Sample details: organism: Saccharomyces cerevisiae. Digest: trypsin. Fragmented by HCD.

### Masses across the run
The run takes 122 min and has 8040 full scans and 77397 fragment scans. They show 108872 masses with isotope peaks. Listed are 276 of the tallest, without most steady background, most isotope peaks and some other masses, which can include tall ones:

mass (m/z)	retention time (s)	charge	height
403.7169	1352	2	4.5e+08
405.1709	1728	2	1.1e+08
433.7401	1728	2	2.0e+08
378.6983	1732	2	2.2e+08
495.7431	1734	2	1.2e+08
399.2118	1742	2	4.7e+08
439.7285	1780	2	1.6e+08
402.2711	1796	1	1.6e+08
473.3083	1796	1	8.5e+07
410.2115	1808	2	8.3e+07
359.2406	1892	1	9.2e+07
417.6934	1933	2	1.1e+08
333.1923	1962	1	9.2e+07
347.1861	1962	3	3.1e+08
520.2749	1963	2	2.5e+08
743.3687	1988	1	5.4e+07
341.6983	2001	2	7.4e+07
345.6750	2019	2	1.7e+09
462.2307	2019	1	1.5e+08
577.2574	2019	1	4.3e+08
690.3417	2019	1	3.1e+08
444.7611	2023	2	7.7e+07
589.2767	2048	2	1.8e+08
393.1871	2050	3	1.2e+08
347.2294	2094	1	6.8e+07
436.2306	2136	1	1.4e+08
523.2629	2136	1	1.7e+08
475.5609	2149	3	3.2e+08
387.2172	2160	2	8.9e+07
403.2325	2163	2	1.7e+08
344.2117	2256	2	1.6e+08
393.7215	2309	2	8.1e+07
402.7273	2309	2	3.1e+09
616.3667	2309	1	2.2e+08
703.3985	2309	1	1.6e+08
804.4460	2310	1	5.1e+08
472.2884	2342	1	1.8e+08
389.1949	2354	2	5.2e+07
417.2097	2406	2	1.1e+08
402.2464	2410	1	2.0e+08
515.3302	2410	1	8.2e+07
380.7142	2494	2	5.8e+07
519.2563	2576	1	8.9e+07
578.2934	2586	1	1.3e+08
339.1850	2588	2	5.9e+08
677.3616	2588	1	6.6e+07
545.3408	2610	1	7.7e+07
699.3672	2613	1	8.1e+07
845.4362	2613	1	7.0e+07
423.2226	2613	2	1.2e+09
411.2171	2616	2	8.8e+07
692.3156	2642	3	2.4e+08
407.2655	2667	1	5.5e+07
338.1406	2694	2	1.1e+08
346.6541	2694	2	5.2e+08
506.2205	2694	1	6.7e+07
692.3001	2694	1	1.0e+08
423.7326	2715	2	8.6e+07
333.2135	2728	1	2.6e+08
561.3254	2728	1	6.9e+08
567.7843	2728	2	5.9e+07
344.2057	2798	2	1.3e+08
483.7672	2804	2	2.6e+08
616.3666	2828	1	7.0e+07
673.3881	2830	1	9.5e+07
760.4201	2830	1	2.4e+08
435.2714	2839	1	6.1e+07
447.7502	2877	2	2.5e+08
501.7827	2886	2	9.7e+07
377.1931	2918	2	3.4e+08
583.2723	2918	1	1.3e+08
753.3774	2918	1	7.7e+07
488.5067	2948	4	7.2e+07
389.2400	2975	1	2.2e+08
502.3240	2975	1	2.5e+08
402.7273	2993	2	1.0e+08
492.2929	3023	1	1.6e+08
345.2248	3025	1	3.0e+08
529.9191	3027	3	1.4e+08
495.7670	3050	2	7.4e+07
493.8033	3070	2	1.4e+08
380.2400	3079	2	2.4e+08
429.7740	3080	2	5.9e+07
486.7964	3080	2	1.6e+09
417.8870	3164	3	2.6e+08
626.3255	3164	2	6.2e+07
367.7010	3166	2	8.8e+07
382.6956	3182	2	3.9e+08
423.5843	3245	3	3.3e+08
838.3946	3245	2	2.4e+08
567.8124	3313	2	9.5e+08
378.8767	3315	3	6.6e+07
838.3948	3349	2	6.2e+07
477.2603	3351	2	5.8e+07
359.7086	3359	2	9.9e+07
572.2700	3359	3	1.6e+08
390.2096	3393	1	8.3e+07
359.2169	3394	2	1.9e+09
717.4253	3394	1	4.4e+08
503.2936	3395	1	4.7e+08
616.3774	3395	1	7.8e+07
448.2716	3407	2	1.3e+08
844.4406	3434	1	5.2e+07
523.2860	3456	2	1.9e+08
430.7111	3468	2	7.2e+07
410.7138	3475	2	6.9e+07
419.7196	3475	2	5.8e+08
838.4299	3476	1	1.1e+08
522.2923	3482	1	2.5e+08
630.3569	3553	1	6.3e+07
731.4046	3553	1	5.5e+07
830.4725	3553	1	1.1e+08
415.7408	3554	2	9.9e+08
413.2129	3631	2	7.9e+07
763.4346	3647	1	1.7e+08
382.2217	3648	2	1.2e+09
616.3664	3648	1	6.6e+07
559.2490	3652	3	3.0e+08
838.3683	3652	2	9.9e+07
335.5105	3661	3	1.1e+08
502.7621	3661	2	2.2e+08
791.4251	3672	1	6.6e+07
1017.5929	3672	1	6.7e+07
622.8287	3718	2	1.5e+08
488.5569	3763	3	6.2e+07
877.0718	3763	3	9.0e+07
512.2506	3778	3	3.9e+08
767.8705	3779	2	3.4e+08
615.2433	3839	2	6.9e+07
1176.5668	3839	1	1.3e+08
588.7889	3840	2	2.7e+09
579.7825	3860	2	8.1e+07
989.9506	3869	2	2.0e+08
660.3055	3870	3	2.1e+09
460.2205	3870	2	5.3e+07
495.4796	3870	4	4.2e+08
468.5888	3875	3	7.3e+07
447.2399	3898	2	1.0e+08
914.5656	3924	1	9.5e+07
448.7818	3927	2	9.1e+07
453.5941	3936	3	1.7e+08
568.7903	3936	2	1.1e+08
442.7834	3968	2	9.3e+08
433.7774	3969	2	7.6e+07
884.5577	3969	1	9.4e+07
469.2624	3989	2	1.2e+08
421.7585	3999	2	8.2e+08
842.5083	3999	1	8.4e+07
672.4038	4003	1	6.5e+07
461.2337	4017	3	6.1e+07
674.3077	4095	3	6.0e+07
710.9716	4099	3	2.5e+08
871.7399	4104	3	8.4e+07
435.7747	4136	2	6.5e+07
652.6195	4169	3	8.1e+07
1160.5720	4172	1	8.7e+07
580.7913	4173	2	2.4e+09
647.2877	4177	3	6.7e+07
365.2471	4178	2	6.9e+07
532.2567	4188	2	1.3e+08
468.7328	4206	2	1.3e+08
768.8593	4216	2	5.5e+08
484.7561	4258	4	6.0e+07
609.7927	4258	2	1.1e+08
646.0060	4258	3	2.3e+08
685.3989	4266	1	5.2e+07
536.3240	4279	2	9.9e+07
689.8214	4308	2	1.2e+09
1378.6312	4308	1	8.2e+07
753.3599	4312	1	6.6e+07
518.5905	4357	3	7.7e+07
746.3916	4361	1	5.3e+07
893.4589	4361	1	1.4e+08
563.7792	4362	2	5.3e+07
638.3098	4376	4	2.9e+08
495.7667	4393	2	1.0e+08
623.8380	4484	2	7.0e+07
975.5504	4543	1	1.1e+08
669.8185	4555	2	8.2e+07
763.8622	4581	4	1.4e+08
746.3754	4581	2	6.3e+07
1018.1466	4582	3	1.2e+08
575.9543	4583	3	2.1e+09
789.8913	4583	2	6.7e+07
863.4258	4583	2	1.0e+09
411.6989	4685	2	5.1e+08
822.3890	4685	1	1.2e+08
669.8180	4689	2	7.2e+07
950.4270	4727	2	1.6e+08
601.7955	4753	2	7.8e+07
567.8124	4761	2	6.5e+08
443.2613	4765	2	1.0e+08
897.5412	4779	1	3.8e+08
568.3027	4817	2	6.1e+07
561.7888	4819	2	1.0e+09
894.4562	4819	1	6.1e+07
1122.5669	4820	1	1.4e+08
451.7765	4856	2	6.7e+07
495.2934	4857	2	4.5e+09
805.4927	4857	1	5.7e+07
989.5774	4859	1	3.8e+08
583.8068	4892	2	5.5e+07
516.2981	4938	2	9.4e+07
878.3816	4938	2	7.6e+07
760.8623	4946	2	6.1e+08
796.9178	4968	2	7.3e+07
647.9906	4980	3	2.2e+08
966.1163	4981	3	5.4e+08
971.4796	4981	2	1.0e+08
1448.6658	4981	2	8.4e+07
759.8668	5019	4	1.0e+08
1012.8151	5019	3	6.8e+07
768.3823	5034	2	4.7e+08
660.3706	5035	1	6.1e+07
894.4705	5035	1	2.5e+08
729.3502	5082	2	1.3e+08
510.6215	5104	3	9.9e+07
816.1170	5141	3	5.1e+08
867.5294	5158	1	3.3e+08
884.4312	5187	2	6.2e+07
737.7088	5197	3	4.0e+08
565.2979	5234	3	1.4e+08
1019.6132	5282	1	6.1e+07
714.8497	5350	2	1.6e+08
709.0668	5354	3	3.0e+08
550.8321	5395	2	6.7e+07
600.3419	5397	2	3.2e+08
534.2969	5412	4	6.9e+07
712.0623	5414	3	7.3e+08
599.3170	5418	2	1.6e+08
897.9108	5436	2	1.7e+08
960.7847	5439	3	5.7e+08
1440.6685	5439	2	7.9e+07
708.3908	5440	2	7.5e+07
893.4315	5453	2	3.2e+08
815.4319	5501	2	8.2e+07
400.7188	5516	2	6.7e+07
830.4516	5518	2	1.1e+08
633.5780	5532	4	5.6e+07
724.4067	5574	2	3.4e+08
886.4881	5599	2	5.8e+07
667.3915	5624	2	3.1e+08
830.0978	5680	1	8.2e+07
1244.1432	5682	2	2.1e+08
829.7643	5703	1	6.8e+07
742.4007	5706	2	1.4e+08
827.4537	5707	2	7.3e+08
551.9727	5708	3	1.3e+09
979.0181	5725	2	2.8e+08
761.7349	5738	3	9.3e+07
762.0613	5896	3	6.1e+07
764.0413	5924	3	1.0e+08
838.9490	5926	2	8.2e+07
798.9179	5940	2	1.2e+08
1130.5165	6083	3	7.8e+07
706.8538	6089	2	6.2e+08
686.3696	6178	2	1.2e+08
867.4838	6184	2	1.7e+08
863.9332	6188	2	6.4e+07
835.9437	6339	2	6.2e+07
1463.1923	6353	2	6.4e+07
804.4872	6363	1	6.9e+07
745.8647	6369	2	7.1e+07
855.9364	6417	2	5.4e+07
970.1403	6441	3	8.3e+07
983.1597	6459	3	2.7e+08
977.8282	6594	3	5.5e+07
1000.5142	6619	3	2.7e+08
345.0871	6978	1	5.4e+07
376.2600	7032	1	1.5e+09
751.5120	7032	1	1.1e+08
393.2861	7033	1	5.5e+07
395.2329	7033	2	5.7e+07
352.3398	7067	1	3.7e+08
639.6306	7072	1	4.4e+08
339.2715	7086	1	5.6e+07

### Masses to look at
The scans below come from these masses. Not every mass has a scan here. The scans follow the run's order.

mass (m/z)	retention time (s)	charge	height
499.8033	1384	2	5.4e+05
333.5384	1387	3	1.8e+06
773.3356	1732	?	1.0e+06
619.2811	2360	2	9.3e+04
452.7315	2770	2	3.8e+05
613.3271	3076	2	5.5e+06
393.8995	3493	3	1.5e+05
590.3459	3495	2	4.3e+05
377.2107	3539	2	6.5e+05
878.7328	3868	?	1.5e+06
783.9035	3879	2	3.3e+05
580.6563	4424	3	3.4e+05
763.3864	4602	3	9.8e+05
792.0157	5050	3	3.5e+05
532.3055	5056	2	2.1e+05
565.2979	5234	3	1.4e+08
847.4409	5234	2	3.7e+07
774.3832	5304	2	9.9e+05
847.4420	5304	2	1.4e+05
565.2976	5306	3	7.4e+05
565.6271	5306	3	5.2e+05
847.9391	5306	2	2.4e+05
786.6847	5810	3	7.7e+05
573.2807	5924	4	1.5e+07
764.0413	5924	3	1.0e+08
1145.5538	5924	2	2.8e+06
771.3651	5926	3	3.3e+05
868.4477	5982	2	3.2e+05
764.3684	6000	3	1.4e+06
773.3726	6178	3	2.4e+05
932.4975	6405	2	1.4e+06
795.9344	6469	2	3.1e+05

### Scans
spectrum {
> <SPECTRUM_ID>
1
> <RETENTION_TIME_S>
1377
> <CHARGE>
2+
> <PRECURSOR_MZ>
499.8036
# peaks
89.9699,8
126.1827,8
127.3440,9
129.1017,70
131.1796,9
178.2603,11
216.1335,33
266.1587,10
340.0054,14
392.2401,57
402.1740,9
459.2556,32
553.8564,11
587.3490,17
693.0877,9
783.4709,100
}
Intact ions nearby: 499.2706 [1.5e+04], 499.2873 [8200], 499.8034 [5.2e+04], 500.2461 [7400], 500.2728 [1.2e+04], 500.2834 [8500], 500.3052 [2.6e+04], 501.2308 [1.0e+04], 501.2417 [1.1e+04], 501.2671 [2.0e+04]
Interpreted peaks: y4+ 459.2556, y5+ 587.3490, y7+ 783.4709, y7++ 392.2401, b2+ 216.1335, y1-H2O+ 129.1017
Candidate peptides:
#1 SKPVKPTNK - probable

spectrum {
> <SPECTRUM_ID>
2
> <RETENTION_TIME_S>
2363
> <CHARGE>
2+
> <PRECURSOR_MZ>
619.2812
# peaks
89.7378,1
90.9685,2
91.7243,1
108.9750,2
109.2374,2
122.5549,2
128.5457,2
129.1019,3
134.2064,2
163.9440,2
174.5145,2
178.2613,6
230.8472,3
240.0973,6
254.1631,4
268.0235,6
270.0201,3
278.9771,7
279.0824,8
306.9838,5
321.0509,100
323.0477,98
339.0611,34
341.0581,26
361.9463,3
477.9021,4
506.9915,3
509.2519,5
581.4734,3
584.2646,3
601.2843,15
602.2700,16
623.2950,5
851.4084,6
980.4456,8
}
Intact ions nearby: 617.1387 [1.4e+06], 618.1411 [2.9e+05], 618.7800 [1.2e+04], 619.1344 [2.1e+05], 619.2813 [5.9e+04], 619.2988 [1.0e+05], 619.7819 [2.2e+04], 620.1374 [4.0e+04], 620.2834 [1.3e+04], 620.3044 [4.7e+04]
Interpreted peaks: y5+ 509.2519, y6+ 623.2950, y8+ 851.4084, y9+ 980.4456, y1-H2O+ 129.1019, b2-H2O+ 240.0973
Candidate peptides:
#1 EQEDINSSTSK - probable

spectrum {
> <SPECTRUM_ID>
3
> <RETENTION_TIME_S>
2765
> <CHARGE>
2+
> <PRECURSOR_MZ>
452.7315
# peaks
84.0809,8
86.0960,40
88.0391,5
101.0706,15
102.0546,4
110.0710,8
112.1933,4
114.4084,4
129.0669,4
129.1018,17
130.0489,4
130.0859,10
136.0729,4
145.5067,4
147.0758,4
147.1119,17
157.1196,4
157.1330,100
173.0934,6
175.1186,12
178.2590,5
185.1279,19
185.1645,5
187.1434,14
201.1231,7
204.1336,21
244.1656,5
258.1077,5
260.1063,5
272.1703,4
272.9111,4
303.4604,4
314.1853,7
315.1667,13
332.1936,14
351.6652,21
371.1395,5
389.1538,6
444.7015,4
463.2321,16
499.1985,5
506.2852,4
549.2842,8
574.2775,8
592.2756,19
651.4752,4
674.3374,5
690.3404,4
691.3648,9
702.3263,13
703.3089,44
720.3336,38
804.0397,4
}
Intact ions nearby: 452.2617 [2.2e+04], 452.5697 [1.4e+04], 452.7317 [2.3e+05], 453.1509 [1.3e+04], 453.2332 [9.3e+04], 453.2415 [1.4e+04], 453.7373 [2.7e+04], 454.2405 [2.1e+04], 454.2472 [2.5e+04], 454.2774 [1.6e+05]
Interpreted peaks: y1+ 147.1119, y2+ 204.1336, y3+ 332.1936, y4+ 463.2321, y5+ 592.2756, y6+ 720.3336, b2+ 185.1279, y1-H2O+ 129.1018, y1-NH3+ 130.0859, y3-NH3+ 315.1667, y6-H2O+ 702.3263, y6-NH3+ 703.3089, y6-H2O++ 351.6652, a2+ 157.1330, int(QE) 258.1077, int(MQ) 260.1063, immonium K-NH3 84.0809, immonium L/I 86.0960, immonium Q 101.0706, immonium E 102.0546
Candidate peptides:
#1 AIQEMQGK - confident

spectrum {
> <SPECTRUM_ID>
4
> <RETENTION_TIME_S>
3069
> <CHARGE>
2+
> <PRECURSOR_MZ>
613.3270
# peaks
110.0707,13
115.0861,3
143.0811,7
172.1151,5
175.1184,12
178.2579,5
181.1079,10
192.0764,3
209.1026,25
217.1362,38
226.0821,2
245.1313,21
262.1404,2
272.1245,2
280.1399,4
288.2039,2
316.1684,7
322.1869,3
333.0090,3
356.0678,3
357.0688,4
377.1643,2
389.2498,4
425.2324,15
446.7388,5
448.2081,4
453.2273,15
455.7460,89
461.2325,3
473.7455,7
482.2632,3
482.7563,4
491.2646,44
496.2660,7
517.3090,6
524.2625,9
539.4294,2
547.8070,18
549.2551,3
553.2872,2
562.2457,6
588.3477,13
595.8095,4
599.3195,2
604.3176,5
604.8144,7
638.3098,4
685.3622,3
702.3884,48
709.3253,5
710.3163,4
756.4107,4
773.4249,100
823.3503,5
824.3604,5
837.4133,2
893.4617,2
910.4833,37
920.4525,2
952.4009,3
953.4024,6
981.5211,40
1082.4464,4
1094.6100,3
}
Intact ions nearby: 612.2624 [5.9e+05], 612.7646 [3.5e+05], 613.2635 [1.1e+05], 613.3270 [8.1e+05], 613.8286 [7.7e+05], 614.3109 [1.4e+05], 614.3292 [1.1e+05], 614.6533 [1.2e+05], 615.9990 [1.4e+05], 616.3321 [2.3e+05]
Interpreted peaks: y1+ 175.1184, y2+ 288.2039, y3+ 389.2498, y4+ 517.3090, y5+ 588.3477, y6+ 702.3884, y7+ 773.4249, y8+ 910.4833, y8++ 455.7460, y9+ 981.5211, y9++ 491.2646, y10+ 1094.6100, y10++ 547.8070, b2+ 245.1313, b3+ 316.1684, b4+ 453.2273, b5+ 524.2625, b6+ 638.3098, y6-NH3+ 685.3622, y8-NH3+ 893.4617, y8-H2O++ 446.7388, y9-H2O++ 482.2632, y9-NH3++ 482.7563, a2+ 217.1362, a4+ 425.2324, a5+ 496.2660, p-H2O++ 604.3176, p-NH3++ 604.8144, int(AH-CO) 181.1079, int(AH) 209.1026, int(AHA) 280.1399, int(LAH) 322.1869, immonium H 110.0707
Candidate peptides:
#1 MLAHANAQTIR - confident
Probably mixed in: AAEENFNADDK, 2+, precursor 612.26. Ions: b2+ 143.0811, y2+ 262.1404, b3+ 272.1245, y3+ 377.1643, y5+ 562.2457, y8+ 952.4009

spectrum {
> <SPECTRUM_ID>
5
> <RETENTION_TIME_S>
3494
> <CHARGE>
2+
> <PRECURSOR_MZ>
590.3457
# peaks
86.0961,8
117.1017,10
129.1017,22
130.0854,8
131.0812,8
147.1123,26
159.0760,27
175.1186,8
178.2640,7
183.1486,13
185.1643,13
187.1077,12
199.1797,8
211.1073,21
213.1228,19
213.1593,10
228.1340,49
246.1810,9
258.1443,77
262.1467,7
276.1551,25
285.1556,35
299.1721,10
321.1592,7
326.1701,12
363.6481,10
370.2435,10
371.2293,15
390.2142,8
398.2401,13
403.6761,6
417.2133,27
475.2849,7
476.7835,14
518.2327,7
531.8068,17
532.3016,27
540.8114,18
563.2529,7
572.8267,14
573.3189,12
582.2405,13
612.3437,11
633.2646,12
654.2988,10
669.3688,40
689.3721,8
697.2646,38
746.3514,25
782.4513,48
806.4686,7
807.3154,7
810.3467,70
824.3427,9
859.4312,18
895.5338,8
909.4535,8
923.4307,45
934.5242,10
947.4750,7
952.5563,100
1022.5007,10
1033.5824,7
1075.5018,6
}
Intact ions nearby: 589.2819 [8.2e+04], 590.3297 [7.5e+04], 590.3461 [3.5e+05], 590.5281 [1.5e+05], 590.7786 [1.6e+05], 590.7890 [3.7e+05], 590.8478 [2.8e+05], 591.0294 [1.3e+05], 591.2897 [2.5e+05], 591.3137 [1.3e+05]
Interpreted peaks: y1+ 147.1123, y2+ 246.1810, y5+ 475.2849, y6+ 612.3437, y7+ 669.3688, y8+ 782.4513, y9+ 895.5338, y10+ 952.5563, y10++ 476.7835, y11++ 540.8114, b2+ 228.1340, b3+ 285.1556, b4+ 398.2401, b11+ 1033.5824, y1-H2O+ 129.1017, y1-NH3+ 130.0854, y11-H2O++ 531.8068, y11-NH3++ 532.3016, b2-NH3+ 211.1073, a4+ 370.2435, int(AS-CO) 131.0812, int(AS) 159.0760, int(SAV) 258.1443, int(QGL) 299.1721, immonium L/I 86.0961
Candidate peptides:
#1 VQGLIGHASAVK - confident

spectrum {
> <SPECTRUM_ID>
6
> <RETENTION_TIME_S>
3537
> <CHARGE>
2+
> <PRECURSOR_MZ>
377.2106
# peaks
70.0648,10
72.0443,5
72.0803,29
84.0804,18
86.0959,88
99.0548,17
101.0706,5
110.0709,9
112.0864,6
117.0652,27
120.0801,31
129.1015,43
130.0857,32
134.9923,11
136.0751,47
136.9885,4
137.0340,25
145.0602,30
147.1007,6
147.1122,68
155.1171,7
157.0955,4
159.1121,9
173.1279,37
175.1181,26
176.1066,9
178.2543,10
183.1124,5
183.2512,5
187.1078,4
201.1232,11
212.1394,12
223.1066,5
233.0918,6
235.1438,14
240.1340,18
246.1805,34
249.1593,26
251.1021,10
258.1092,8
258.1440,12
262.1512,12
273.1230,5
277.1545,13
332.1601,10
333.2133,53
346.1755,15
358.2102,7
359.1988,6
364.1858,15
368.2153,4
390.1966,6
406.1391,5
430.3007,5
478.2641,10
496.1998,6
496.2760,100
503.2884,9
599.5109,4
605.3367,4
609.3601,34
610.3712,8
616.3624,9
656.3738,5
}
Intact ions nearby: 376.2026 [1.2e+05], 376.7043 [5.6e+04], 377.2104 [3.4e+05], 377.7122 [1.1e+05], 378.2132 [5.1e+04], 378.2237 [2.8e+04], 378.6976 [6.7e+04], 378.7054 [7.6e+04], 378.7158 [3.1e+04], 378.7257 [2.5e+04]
Interpreted peaks: y1+ 147.1122, y2+ 246.1805, y3+ 333.2133, y4+ 496.2760, y5+ 609.3601, b2+ 145.0602, b3+ 258.1440, y1-H2O+ 129.1015, y1-NH3+ 130.0857, y4-H2O+ 478.2641, b3-H2O+ 240.1340, a2+ 117.0652, int(SV-CO) 159.1121, int(SL-CO) 173.1279, int(SL-H2O) 183.1124, int(SV) 187.1078, int(SL) 201.1232, int(YS-CO) 223.1066, int(YS-H2O) 233.0918, int(LY-CO) 249.1593, int(YS) 251.1021, int(LY) 277.1545, int(SLY-H2O) 346.1755, int(SLY) 364.1858, immonium V 72.0803, immonium K-NH3 84.0804, immonium L/I 86.0959, immonium Y 136.0751
Candidate peptides:
#1 GSLYSVK - confident

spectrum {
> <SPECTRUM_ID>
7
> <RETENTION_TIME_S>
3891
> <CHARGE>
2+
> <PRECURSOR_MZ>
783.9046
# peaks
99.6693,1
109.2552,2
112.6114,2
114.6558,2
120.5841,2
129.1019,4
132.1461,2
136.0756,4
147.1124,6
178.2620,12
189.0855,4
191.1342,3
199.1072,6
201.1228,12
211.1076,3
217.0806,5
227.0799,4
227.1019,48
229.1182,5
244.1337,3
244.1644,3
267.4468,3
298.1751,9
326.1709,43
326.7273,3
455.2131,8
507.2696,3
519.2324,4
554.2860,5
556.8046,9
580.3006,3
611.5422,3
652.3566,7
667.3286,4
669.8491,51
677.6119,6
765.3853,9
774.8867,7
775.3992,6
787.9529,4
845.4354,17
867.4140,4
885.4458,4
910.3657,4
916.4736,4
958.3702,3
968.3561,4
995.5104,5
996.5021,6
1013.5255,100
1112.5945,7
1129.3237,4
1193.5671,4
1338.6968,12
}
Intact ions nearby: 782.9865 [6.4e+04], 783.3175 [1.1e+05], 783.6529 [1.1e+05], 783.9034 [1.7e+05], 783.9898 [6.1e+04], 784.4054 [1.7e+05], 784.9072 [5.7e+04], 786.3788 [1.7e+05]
Interpreted peaks: y1+ 147.1124, y7+ 845.4354, y8+ 916.4736, y9+ 1013.5255, y9++ 507.2696, y10+ 1112.5945, y10++ 556.8046, y12+ 1338.6968, y12++ 669.8491, b2+ 229.1182, b3+ 326.1709, b4+ 455.2131, b5+ 554.2860, y1-H2O+ 129.1019, y9-H2O+ 995.5104, y9-NH3+ 996.5021, b2-H2O+ 211.1076, a2+ 201.1228, a3+ 298.1751, int(PT) 199.1072, int(PE) 227.1019
Candidate peptides:
#1 EVPEVPAPTKNEEK - confident

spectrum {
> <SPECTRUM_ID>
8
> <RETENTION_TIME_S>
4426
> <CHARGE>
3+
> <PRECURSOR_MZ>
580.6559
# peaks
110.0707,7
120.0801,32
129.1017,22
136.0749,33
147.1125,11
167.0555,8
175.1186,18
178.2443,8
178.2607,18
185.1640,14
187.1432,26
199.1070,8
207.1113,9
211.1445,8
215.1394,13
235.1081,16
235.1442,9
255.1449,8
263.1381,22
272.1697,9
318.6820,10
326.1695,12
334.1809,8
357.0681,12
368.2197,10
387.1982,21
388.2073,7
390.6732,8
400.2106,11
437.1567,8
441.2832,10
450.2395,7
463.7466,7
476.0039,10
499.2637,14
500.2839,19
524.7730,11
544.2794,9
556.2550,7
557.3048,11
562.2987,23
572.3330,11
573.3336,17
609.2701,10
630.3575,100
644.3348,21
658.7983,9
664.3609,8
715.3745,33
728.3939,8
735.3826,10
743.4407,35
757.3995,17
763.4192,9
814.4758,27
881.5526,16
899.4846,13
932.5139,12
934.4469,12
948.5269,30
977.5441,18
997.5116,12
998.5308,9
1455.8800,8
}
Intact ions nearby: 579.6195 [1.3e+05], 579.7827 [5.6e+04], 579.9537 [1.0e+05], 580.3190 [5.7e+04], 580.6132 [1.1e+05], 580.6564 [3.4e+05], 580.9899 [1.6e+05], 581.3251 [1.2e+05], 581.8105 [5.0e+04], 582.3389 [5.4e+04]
Interpreted peaks: y1+ 175.1186, y2+ 272.1697, y5+ 573.3336, y6+ 630.3575, y7+ 743.4407, y8+ 814.4758, y9+ 977.5441, b6+ 664.3609, b7+ 763.4192, b8++ 463.7466, b9+ 997.5116, b9++ 499.2637, y2-NH3+ 255.1449, y4-NH3++ 235.1442, immonium H 110.0707, immonium Y 136.0749
Candidate peptides:
#1 NKHNAVVYAIGSTIPR - confident

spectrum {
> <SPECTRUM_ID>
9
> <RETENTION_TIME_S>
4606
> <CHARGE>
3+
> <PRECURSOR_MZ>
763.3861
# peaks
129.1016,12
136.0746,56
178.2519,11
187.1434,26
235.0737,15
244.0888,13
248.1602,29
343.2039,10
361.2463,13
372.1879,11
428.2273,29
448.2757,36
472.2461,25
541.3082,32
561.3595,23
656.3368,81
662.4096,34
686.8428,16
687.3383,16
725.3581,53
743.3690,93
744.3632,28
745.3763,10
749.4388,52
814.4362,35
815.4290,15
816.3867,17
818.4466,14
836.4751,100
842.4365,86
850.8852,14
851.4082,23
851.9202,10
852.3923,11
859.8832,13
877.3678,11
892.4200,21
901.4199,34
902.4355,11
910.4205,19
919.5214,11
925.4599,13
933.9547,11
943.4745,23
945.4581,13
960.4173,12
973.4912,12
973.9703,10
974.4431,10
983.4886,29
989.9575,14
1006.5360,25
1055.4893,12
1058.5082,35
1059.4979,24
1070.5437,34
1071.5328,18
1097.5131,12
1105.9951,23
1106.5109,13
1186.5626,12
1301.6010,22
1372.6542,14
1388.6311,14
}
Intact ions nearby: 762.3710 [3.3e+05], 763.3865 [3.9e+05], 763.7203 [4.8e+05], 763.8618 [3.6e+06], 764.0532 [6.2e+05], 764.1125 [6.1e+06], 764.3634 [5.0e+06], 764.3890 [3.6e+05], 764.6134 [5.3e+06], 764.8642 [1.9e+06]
Interpreted peaks: no ion series assigned
Candidate peptides: none found

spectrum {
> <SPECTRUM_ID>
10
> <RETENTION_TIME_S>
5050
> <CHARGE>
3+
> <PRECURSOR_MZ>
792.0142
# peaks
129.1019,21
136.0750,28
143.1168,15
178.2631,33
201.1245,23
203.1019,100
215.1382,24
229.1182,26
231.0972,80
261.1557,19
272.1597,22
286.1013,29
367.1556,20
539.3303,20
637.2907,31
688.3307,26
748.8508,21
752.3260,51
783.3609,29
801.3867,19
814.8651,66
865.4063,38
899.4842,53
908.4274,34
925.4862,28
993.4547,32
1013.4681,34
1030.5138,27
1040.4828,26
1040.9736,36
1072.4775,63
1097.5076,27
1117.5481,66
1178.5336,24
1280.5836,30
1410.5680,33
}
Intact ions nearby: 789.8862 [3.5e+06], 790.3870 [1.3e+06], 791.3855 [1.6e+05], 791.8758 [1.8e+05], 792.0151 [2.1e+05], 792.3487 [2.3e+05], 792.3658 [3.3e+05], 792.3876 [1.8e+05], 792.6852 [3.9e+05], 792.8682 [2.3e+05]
Interpreted peaks: y5+ 637.2907, y6+ 752.3260, y7+ 865.4063, y14++ 814.8651, y17++ 993.4547, y19++ 1072.4775, b2+ 231.0972, b13+ 1410.5680, y6-CH4SO+ 688.3307, y19-CH4SO++ 1040.4828, a2+ 203.1019
Candidate peptides:
#1 TESADELPDHDAEVLDSIM[+15.9949]DR - probable

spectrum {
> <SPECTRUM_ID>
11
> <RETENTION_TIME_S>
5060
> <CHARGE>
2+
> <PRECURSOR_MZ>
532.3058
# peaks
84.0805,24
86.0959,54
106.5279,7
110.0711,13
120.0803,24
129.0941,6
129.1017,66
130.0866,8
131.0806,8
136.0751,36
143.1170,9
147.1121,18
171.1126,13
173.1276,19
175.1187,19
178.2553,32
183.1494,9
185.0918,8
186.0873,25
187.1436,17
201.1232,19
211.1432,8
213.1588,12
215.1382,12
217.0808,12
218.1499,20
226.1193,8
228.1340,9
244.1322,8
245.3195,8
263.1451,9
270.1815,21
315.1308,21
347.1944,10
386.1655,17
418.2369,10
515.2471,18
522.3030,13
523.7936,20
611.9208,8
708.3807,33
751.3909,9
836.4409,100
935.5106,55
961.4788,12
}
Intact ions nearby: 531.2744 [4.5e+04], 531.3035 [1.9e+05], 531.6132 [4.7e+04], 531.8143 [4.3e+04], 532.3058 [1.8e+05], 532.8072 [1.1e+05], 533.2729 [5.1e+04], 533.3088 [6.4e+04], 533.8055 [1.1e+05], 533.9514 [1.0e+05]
Interpreted peaks: y1+ 175.1187, y4+ 522.3030, y5+ 708.3807, y6+ 836.4409, y7+ 935.5106, b2-NH3+ 211.1432, b4-NH3++ 263.1451, p-NH3++ 523.7936, immonium K-NH3 84.0805, immonium L/I 86.0959, immonium F 120.0803
Candidate peptides:
#1 KVQWSFLR - confident

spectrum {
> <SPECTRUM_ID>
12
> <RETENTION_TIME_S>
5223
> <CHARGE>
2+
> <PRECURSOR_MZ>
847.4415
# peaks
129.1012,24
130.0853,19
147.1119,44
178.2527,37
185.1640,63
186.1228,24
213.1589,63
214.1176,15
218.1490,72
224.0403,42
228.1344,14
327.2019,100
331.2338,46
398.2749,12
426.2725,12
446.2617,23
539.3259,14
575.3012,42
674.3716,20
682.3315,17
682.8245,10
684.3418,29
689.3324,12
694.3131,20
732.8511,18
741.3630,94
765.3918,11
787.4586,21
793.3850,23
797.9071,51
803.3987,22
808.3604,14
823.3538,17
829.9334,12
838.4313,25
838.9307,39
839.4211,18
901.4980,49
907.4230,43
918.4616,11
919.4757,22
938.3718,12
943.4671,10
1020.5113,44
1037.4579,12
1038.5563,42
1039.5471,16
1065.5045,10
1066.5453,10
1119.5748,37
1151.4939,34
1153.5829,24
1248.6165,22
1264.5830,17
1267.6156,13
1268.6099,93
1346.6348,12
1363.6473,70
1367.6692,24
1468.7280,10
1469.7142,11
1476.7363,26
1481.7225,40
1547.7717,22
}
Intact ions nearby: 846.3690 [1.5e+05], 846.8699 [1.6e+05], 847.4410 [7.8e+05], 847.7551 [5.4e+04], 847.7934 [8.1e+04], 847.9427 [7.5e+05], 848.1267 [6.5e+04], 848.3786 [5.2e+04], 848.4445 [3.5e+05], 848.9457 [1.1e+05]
Interpreted peaks: y1+ 147.1119, y2+ 218.1490, y3+ 331.2338, y4+ 446.2617, y5+ 575.3012, y6+ 674.3716, y7+ 787.4586, y8+ 901.4980, y9+ 1038.5563, y10+ 1153.5829, y11+ 1268.6099, y12+ 1367.6692, y12++ 684.3418, y13+ 1481.7225, y13++ 741.3630, y14++ 797.9071, b2+ 213.1589, b3+ 327.2019, b4+ 426.2725, b7+ 793.3850, b8+ 907.4230, b9+ 1020.5113, b10+ 1119.5748, b11+ 1248.6165, b12+ 1363.6473, b12++ 682.3315, b13+ 1476.7363, b14+ 1547.7717, y1-H2O+ 129.1012, y1-NH3+ 130.0853, y13-NH3++ 732.8511, b12-NH3+ 1346.6348, b14-H2O++ 765.3918, a2+ 185.1640, a4+ 398.2749, p-H2O++ 838.4313, p-NH3++ 838.9307, int(NV-CO) 186.1228, int(NV) 214.1176, int(LN) 228.1344
Candidate peptides:
#1 VLNVDDHNLVEDLAK - confident

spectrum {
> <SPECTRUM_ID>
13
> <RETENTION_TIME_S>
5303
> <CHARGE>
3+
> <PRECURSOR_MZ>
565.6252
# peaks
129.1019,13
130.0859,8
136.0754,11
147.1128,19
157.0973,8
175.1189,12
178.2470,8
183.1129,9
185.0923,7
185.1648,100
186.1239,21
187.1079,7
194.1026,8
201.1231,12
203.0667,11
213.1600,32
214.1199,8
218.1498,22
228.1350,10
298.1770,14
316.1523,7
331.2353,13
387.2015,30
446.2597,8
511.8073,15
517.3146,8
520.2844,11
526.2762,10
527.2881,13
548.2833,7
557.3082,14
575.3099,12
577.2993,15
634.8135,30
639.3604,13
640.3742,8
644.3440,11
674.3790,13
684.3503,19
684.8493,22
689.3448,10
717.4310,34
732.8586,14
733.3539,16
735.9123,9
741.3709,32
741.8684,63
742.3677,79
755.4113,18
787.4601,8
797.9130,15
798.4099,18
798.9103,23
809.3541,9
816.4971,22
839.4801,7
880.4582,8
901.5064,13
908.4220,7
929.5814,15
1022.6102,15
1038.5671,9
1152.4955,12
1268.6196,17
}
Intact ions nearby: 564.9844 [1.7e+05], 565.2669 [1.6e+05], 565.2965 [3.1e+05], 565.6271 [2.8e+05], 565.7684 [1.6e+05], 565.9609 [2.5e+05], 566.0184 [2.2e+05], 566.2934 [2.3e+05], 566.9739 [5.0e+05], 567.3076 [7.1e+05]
Relative to scan 12, this peptide measures about 0.99 Da heavier. The peaks in common include scan 12's y4+, y5+, y6+, y7+, y8+, y9+, y11+ and y12++. Shifted by that mass, divided by the ion's charge: scan 12's b8+ to 908.4220, y13++ to 741.8684, y14++ to 798.4099.
Interpreted peaks: y1+ 147.1128, y2+ 218.1498, y3+ 331.2353, y4+ 446.2597, y5+ 575.3099, y6+ 674.3790, y7+ 787.4601, y8+ 901.5064, y9+ 1038.5671, y10++ 577.2993, y11+ 1268.6196, y11++ 634.8135, y12++ 684.3503, y13++ 741.8684, y14++ 798.4099, b2+ 213.1600, b8+ 908.4220, y1-H2O+ 129.1019, y1-NH3+ 130.0859, y2-NH3+ 201.1231, y13-H2O++ 732.8586, y13-NH3++ 733.3539, a2+ 185.1648, int(NL) 228.1350, y12++ 13C 684.8493, y13++ 13C 742.3677, y14++ 13C 798.9103
Candidate peptides:
#1 VLN[+0.9840]VDDHNLVEDLAK - confident

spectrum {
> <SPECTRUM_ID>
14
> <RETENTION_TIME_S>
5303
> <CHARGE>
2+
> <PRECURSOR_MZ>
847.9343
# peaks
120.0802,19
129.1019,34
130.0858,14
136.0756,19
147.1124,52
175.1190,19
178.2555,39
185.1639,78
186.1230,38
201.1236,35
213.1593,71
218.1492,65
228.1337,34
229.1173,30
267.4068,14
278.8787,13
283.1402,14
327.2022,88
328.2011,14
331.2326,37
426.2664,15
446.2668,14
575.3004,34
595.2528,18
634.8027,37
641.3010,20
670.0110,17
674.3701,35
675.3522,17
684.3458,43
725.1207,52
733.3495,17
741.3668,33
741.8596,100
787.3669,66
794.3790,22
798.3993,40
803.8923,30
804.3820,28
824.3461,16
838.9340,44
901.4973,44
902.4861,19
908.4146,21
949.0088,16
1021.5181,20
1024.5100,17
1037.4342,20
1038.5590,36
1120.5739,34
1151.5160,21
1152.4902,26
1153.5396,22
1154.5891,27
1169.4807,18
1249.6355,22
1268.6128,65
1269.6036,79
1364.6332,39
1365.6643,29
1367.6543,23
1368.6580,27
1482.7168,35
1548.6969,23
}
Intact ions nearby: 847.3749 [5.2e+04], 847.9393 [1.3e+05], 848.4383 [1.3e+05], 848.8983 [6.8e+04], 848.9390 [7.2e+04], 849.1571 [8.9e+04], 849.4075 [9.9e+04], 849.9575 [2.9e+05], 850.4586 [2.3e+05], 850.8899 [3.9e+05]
Interpreted peaks: no ion series assigned
Candidate peptides: not identified

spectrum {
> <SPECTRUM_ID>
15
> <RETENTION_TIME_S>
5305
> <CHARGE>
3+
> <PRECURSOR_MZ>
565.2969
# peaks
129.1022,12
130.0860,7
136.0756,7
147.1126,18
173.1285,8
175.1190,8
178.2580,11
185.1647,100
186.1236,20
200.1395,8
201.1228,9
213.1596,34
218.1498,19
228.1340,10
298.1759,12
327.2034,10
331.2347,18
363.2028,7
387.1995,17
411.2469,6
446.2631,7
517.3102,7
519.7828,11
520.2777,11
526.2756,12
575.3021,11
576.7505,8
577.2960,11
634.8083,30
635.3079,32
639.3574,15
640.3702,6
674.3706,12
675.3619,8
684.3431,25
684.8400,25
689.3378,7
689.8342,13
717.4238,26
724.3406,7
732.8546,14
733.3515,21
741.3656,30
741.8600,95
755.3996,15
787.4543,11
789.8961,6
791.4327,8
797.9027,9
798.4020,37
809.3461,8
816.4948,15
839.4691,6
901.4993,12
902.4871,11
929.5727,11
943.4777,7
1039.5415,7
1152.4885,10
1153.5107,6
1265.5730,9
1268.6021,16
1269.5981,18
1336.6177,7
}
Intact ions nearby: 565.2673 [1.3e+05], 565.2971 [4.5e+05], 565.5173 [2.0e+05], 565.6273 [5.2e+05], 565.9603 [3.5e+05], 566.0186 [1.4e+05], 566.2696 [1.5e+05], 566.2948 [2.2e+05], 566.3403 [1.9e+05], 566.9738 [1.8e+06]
The same neutral mass as scan 12, in a different charge state. Recurring here: scan 12's y5+, y6+, y7+, y8+, y11+, y12++, y13++ and y14++.
Interpreted peaks: y1+ 147.1126, y2+ 218.1498, y3+ 331.2347, y4+ 446.2631, y5+ 575.3021, y6+ 674.3706, y7+ 787.4543, y8+ 901.4993, y9++ 519.7828, y10++ 577.2960, y11+ 1268.6021, y11++ 634.8083, y12++ 684.3431, y13++ 741.3656, y14++ 797.9027, b2+ 213.1596, b3+ 327.2034, y1-H2O+ 129.1022, y1-NH3+ 130.0860, y2-H2O+ 200.1395, y2-NH3+ 201.1228, y13-NH3++ 732.8546, a2+ 185.1647, int(LN) 228.1340, y11++ 13C 635.3079, y12++ 13C 684.8400, y13-NH3++ 13C 733.3515, y11+ 13C 1269.5981
Candidate peptides:
#1 VLNVDDHNLVEDLAK - confident

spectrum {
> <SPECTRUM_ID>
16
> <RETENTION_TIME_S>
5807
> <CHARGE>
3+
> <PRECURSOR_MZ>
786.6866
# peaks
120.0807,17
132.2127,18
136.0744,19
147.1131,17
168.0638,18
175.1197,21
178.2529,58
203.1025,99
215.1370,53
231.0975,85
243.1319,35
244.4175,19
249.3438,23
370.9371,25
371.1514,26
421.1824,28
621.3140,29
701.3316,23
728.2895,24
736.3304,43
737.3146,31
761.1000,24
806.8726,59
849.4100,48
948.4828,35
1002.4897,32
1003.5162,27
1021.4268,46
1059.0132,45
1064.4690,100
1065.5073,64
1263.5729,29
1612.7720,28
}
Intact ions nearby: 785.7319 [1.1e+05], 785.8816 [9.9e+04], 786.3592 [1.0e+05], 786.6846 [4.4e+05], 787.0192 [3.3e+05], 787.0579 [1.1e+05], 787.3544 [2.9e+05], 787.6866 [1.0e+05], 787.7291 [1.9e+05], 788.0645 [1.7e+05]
Against scan 10, the neutral mass is about 15.98 Da lighter. Shared peaks include that scan's b2+. Moved by the same mass, divided by the ion's charge: scan 10's y5+ to 621.3140, y6+ to 736.3304, y7+ to 849.4100, y14++ to 806.8726, y19++ to 1064.4690.
Interpreted peaks: y1+ 175.1197, y3+ 421.1824, y5+ 621.3140, y6+ 736.3304, y7+ 849.4100, y8+ 948.4828, y11+ 1263.5729, y14++ 806.8726, y19++ 1064.4690, b2+ 231.0975, b4-H2O+ 371.1514, a2+ 203.1025, int(EL-CO) 215.1370, int(EL) 243.1319
Candidate peptides:
#1 TESADELPDHDAEVLDSIMDR - probable

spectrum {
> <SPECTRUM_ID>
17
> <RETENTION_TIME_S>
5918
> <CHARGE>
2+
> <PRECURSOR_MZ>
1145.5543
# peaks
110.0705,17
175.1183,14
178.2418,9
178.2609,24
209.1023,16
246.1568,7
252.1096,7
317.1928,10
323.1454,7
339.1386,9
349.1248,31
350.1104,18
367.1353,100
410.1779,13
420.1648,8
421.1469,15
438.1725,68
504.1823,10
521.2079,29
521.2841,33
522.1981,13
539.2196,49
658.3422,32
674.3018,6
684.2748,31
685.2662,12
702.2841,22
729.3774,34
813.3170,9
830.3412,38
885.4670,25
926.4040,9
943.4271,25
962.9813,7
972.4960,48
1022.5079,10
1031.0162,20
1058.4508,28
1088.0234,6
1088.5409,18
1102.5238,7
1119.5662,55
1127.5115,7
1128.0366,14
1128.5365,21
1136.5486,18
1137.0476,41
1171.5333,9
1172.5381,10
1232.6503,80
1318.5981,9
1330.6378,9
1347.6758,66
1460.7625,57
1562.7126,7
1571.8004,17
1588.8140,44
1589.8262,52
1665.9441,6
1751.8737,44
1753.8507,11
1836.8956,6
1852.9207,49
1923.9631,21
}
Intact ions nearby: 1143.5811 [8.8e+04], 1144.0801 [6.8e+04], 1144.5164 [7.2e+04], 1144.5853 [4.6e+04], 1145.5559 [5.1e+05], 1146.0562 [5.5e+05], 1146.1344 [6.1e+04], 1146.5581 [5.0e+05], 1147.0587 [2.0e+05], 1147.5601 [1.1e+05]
Interpreted peaks: y1+ 175.1183, y2+ 246.1568, y3+ 317.1928, y5+ 521.2841, y6+ 658.3422, y7+ 729.3774, y9+ 885.4670, y10+ 972.4960, y11+ 1119.5662, y12+ 1232.6503, y13+ 1347.6758, y14+ 1460.7625, y15+ 1588.8140, y16+ 1751.8737, y17+ 1852.9207, y18+ 1923.9631, y19++ 1031.0162, b3+ 367.1353, b4+ 438.1725, b5+ 539.2196, b6+ 702.2841, b7+ 830.3412, b8+ 943.4271, b9+ 1058.4508, b10+ 1171.5333, b11+ 1318.5981, y13-NH3+ 1330.6378, y15-NH3+ 1571.8004, y19-NH3++ 1022.5079, b3-H2O+ 349.1248, b3-NH3+ 350.1104, b4-H2O+ 420.1648, b4-NH3+ 421.1469, b5-H2O+ 521.2079, b5-NH3+ 522.1981, b6-H2O+ 684.2748, b7-NH3+ 813.3170, b8-NH3+ 926.4040, a3+ 339.1386, a4+ 410.1779, p-H2O++ 1136.5486, p-NH3++ 1137.0476, int(HA) 209.1023, int(NH) 252.1096, int(NHA) 323.1454, immonium H 110.0705, b10+ 13C 1172.5381, y15+ 13C 1589.8262
Candidate peptides:
#1 DNHATYQLDLFSGVAHGFAAR - confident

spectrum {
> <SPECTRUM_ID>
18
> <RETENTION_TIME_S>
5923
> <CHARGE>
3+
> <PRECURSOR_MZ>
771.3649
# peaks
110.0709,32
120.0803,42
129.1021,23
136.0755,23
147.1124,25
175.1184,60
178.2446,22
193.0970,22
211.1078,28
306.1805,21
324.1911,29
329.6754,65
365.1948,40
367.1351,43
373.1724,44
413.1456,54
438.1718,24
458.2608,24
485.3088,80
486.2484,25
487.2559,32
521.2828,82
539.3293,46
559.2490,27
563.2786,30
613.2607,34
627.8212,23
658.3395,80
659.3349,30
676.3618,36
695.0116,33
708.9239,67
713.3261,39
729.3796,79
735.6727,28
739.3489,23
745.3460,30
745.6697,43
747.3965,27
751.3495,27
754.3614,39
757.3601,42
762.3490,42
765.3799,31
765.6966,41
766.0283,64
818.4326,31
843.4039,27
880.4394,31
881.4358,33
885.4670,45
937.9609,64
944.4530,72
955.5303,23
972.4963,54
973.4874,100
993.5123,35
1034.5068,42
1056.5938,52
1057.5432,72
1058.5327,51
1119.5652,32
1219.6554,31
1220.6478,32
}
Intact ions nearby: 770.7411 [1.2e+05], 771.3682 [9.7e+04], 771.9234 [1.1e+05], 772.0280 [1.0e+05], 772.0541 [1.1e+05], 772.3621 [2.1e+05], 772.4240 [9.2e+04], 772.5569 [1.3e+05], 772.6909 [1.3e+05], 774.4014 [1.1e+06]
Interpreted peaks: y1+ 175.1184, y5+ 521.2828, y6+ 658.3395, y6++ 329.6754, y7+ 729.3796, y7++ 365.1948, y9+ 885.4670, y10+ 972.4963, y11+ 1119.5652, y17++ 937.9609, y18++ 973.4874, y19+++ 695.0116, b3+ 367.1351, b4+ 438.1718, p-NH3+++ 765.6966, immonium H 110.0709, immonium F 120.0803, immonium Y 136.0755, p-NH3+++ 13C 766.0283
Candidate peptides:
#1 DNHATYQLDLFSGVAHGFAAR, carrying a sodium ion in place of a proton (+21.982 Da) at an undetermined site - possible

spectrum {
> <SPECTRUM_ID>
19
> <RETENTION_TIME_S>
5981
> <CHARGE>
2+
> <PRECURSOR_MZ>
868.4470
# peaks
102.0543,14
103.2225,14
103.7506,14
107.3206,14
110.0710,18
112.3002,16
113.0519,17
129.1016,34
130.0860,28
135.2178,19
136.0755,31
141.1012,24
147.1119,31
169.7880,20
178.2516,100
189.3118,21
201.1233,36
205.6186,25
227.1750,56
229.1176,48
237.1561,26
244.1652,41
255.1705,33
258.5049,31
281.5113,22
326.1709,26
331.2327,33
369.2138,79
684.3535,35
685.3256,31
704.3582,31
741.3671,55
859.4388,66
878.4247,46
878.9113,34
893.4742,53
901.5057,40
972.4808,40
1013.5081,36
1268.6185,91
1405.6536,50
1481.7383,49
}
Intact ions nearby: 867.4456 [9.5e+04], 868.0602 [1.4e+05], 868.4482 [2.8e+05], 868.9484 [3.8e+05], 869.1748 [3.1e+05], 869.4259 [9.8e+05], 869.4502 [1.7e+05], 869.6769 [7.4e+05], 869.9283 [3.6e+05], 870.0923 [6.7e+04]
Interpreted peaks: y1+ 147.1119, y3+ 331.2327, y8+ 901.5057, y11+ 1268.6185, y12++ 684.3535, y13+ 1481.7383, y13++ 741.3671, b2+ 255.1705, b3+ 369.2138, b12+ 1405.6536, y1-H2O+ 129.1016, y1-NH3+ 130.0860, y2-NH3+ 201.1233, b2-H2O+ 237.1561, a2+ 227.1750, p-H2O++ 859.4388, int(VE) 229.1176, immonium E 102.0543, immonium H 110.0710
Candidate peptides:
#1 [+42.0106]-VLNVDDHNLVEDLAK - possible

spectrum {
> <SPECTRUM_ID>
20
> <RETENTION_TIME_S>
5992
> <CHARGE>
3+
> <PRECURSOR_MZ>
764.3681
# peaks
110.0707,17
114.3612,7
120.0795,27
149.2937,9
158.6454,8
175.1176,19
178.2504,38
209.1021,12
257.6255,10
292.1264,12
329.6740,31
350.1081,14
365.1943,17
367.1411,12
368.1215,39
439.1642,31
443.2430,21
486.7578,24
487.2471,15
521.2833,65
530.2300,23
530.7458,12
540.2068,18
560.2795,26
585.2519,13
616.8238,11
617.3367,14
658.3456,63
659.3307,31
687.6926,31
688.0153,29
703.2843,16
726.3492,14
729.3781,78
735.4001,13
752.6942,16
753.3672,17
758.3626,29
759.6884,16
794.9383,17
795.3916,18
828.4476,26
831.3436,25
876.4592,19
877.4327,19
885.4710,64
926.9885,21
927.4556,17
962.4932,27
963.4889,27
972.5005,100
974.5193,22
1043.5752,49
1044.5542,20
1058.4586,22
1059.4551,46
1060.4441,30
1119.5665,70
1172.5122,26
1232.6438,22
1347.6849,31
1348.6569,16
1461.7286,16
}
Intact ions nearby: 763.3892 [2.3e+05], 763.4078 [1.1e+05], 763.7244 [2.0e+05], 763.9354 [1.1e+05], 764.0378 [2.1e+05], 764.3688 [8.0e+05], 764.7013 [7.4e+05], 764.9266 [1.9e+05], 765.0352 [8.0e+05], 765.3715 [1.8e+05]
Compared with scan 17, this peptide measures about 0.99 Da heavier. The peaks in common include that scan's y5+, y6+, y7+, y9+, y10+, y11+, y12+ and y13+. Moved by the same mass: that scan's b3+ to 368.1215, b4+ to 439.1642, b5+ to 540.2068, b9+ to 1059.4551, b10+ to 1172.5122.
Interpreted peaks: y1+ 175.1176, y5+ 521.2833, y6+ 658.3456, y6++ 329.6740, y7+ 729.3781, y7++ 365.1943, y8+ 828.4476, y9+ 885.4710, y9++ 443.2430, y10+ 972.5005, y10++ 486.7578, y11+ 1119.5665, y11++ 560.2795, y12+ 1232.6438, y12++ 616.8238, y13+ 1347.6849, y16++ 876.4592, y17++ 926.9885, y18++ 962.4932, b3+ 368.1215, b4+ 439.1642, b5+ 540.2068, b9+ 1059.4551, b9++ 530.2300, b10+ 1172.5122, b3-H2O+ 350.1081, p-H2O+++ 758.3626, int(HA) 209.1021, immonium H 110.0707, immonium F 120.0795
Candidate peptides:
#1 DN[+0.9840]HATYQLDLFSGVAHGFAAR - probable

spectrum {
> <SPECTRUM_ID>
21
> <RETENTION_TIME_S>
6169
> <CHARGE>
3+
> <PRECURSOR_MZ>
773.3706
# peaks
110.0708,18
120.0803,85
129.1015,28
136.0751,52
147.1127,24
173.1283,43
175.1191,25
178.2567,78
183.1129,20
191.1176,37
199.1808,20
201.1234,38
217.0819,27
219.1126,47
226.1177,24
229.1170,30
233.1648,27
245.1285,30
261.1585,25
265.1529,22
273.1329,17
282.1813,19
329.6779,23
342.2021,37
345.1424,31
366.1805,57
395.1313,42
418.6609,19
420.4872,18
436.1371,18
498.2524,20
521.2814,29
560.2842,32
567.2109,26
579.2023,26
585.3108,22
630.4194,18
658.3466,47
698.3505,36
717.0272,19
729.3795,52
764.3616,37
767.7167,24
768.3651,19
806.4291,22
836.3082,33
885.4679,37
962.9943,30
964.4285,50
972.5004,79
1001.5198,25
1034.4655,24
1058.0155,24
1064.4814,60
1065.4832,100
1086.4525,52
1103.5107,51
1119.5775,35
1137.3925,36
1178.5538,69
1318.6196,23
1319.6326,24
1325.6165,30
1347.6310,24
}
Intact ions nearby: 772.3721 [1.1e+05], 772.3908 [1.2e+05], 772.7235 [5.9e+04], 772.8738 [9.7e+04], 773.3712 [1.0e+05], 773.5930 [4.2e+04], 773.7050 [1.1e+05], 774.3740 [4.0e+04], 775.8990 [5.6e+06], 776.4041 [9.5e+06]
Against scan 17, this peptide measures about 28.00 Da heavier. Shared peaks include that scan's y1+, y5+, y6+, y7+, y9+, y10+ and y11+. Moved by the same mass: that scan's b3+ to 395.1313, b5+ to 567.2109, b9+ to 1086.4525.
Interpreted peaks: y1+ 175.1191, y5+ 521.2814, y6+ 658.3466, y6++ 329.6779, y7+ 729.3795, y9+ 885.4679, y10+ 972.5004, y11+ 1119.5775, y11++ 560.2842, b3+ 395.1313, b5+ 567.2109, b9+ 1086.4525, int(LDL) 342.2021, immonium H 110.0708, immonium F 120.0803, immonium Y 136.0751
Candidate peptides:
#1 [+27.9949]-DNHATYQLDLFSGVAHGFAAR - possible

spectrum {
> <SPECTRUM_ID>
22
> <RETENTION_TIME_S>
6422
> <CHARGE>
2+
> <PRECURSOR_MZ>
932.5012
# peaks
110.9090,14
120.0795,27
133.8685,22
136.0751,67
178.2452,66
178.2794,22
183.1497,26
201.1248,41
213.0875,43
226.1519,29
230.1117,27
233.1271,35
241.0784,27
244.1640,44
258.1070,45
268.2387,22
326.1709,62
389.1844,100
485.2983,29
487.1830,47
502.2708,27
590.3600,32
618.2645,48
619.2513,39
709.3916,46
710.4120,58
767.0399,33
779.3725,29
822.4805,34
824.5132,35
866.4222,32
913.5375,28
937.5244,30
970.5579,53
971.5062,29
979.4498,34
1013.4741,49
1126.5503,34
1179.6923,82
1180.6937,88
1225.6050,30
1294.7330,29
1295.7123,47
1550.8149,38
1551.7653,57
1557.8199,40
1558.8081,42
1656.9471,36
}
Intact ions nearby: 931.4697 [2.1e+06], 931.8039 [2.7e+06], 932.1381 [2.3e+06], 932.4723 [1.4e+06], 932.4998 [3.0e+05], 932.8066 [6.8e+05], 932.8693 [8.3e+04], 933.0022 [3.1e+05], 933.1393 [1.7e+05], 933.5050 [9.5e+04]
Interpreted peaks: y7+ 779.3725, y8+ 866.4222, y9+ 1013.4741, y10+ 1126.5503, y14+ 1550.8149, b2+ 201.1248, immonium F 120.0795
Candidate peptides:
#1 SIIPDIVIFSDTSELSK - probable

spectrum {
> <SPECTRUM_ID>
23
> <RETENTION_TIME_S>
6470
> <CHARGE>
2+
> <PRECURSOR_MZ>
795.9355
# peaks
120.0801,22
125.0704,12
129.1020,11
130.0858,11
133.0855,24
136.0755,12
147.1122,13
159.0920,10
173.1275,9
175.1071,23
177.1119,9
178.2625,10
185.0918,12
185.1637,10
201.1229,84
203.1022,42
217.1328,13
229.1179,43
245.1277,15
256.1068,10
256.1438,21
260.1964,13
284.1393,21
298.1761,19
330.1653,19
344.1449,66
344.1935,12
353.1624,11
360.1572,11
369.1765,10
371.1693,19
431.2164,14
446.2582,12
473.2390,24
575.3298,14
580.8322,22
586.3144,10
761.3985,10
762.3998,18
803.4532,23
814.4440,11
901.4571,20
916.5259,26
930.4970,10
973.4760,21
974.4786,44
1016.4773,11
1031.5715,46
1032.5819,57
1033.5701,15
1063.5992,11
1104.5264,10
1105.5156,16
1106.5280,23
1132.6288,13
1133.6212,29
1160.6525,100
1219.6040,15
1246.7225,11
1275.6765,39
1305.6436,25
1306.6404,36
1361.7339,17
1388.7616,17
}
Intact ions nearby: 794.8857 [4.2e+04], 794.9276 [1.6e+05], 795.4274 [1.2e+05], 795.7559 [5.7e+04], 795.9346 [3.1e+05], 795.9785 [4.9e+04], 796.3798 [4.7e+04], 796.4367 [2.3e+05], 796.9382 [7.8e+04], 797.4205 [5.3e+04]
Interpreted peaks: y1+ 147.1122, y2+ 260.1964, y7+ 803.4532, y8+ 916.5259, y9+ 1063.5992, y10+ 1160.6525, y10++ 580.8322, y11+ 1275.6765, y12+ 1388.7616, b2+ 203.1022, b4+ 431.2164, y1-H2O+ 129.1020, y1-NH3+ 130.0858, b2-H2O+ 185.0918, b3-H2O+ 298.1761, a2+ 175.1071, int(TID) 330.1653, int(DPF) 360.1572, int(IDPF) 473.2390, immonium F 120.0801
Candidate peptides:
#1 TTIDPFLDLSLDIK - confident

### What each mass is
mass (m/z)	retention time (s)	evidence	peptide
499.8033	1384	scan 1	SKPVKPTNK
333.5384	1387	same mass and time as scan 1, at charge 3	SKPVKPTNK
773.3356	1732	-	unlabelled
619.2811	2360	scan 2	EQEDINSSTSK
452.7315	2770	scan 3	AIQEMQGK
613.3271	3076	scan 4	MLAHANAQTIR
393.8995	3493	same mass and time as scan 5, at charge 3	VQGLIGHASAVK
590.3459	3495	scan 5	VQGLIGHASAVK
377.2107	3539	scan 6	GSLYSVK
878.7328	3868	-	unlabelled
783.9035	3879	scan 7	EVPEVPAPTKNEEK
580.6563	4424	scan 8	NKHNAVVYAIGSTIPR
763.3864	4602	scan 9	unlabelled
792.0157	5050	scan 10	TESADELPDHDAEVLDSIM[+15.9949]DR
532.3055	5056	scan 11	KVQWSFLR
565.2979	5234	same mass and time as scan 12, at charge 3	VLNVDDHNLVEDLAK
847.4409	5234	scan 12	VLNVDDHNLVEDLAK
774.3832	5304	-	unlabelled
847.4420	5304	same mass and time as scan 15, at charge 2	VLNVDDHNLVEDLAK
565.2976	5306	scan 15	VLNVDDHNLVEDLAK
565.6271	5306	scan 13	VLN[+0.9840]VDDHNLVEDLAK
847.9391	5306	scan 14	unlabelled
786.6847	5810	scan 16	TESADELPDHDAEVLDSIMDR
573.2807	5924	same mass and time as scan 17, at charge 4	DNHATYQLDLFSGVAHGFAAR
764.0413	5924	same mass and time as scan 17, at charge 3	DNHATYQLDLFSGVAHGFAAR
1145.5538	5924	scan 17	DNHATYQLDLFSGVAHGFAAR
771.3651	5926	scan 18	DNHATYQLDLFSGVAHGFAAR + a sodium ion in place of a proton (+21.982 Da) (site open) (only a guess)
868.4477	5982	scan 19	[+42.0106]-VLNVDDHNLVEDLAK (only a guess)
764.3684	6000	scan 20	DN[+0.9840]HATYQLDLFSGVAHGFAAR
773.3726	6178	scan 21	[+27.9949]-DNHATYQLDLFSGVAHGFAAR (uncertain)
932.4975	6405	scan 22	SIIPDIVIFSDTSELSK
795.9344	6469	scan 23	TTIDPFLDLSLDIK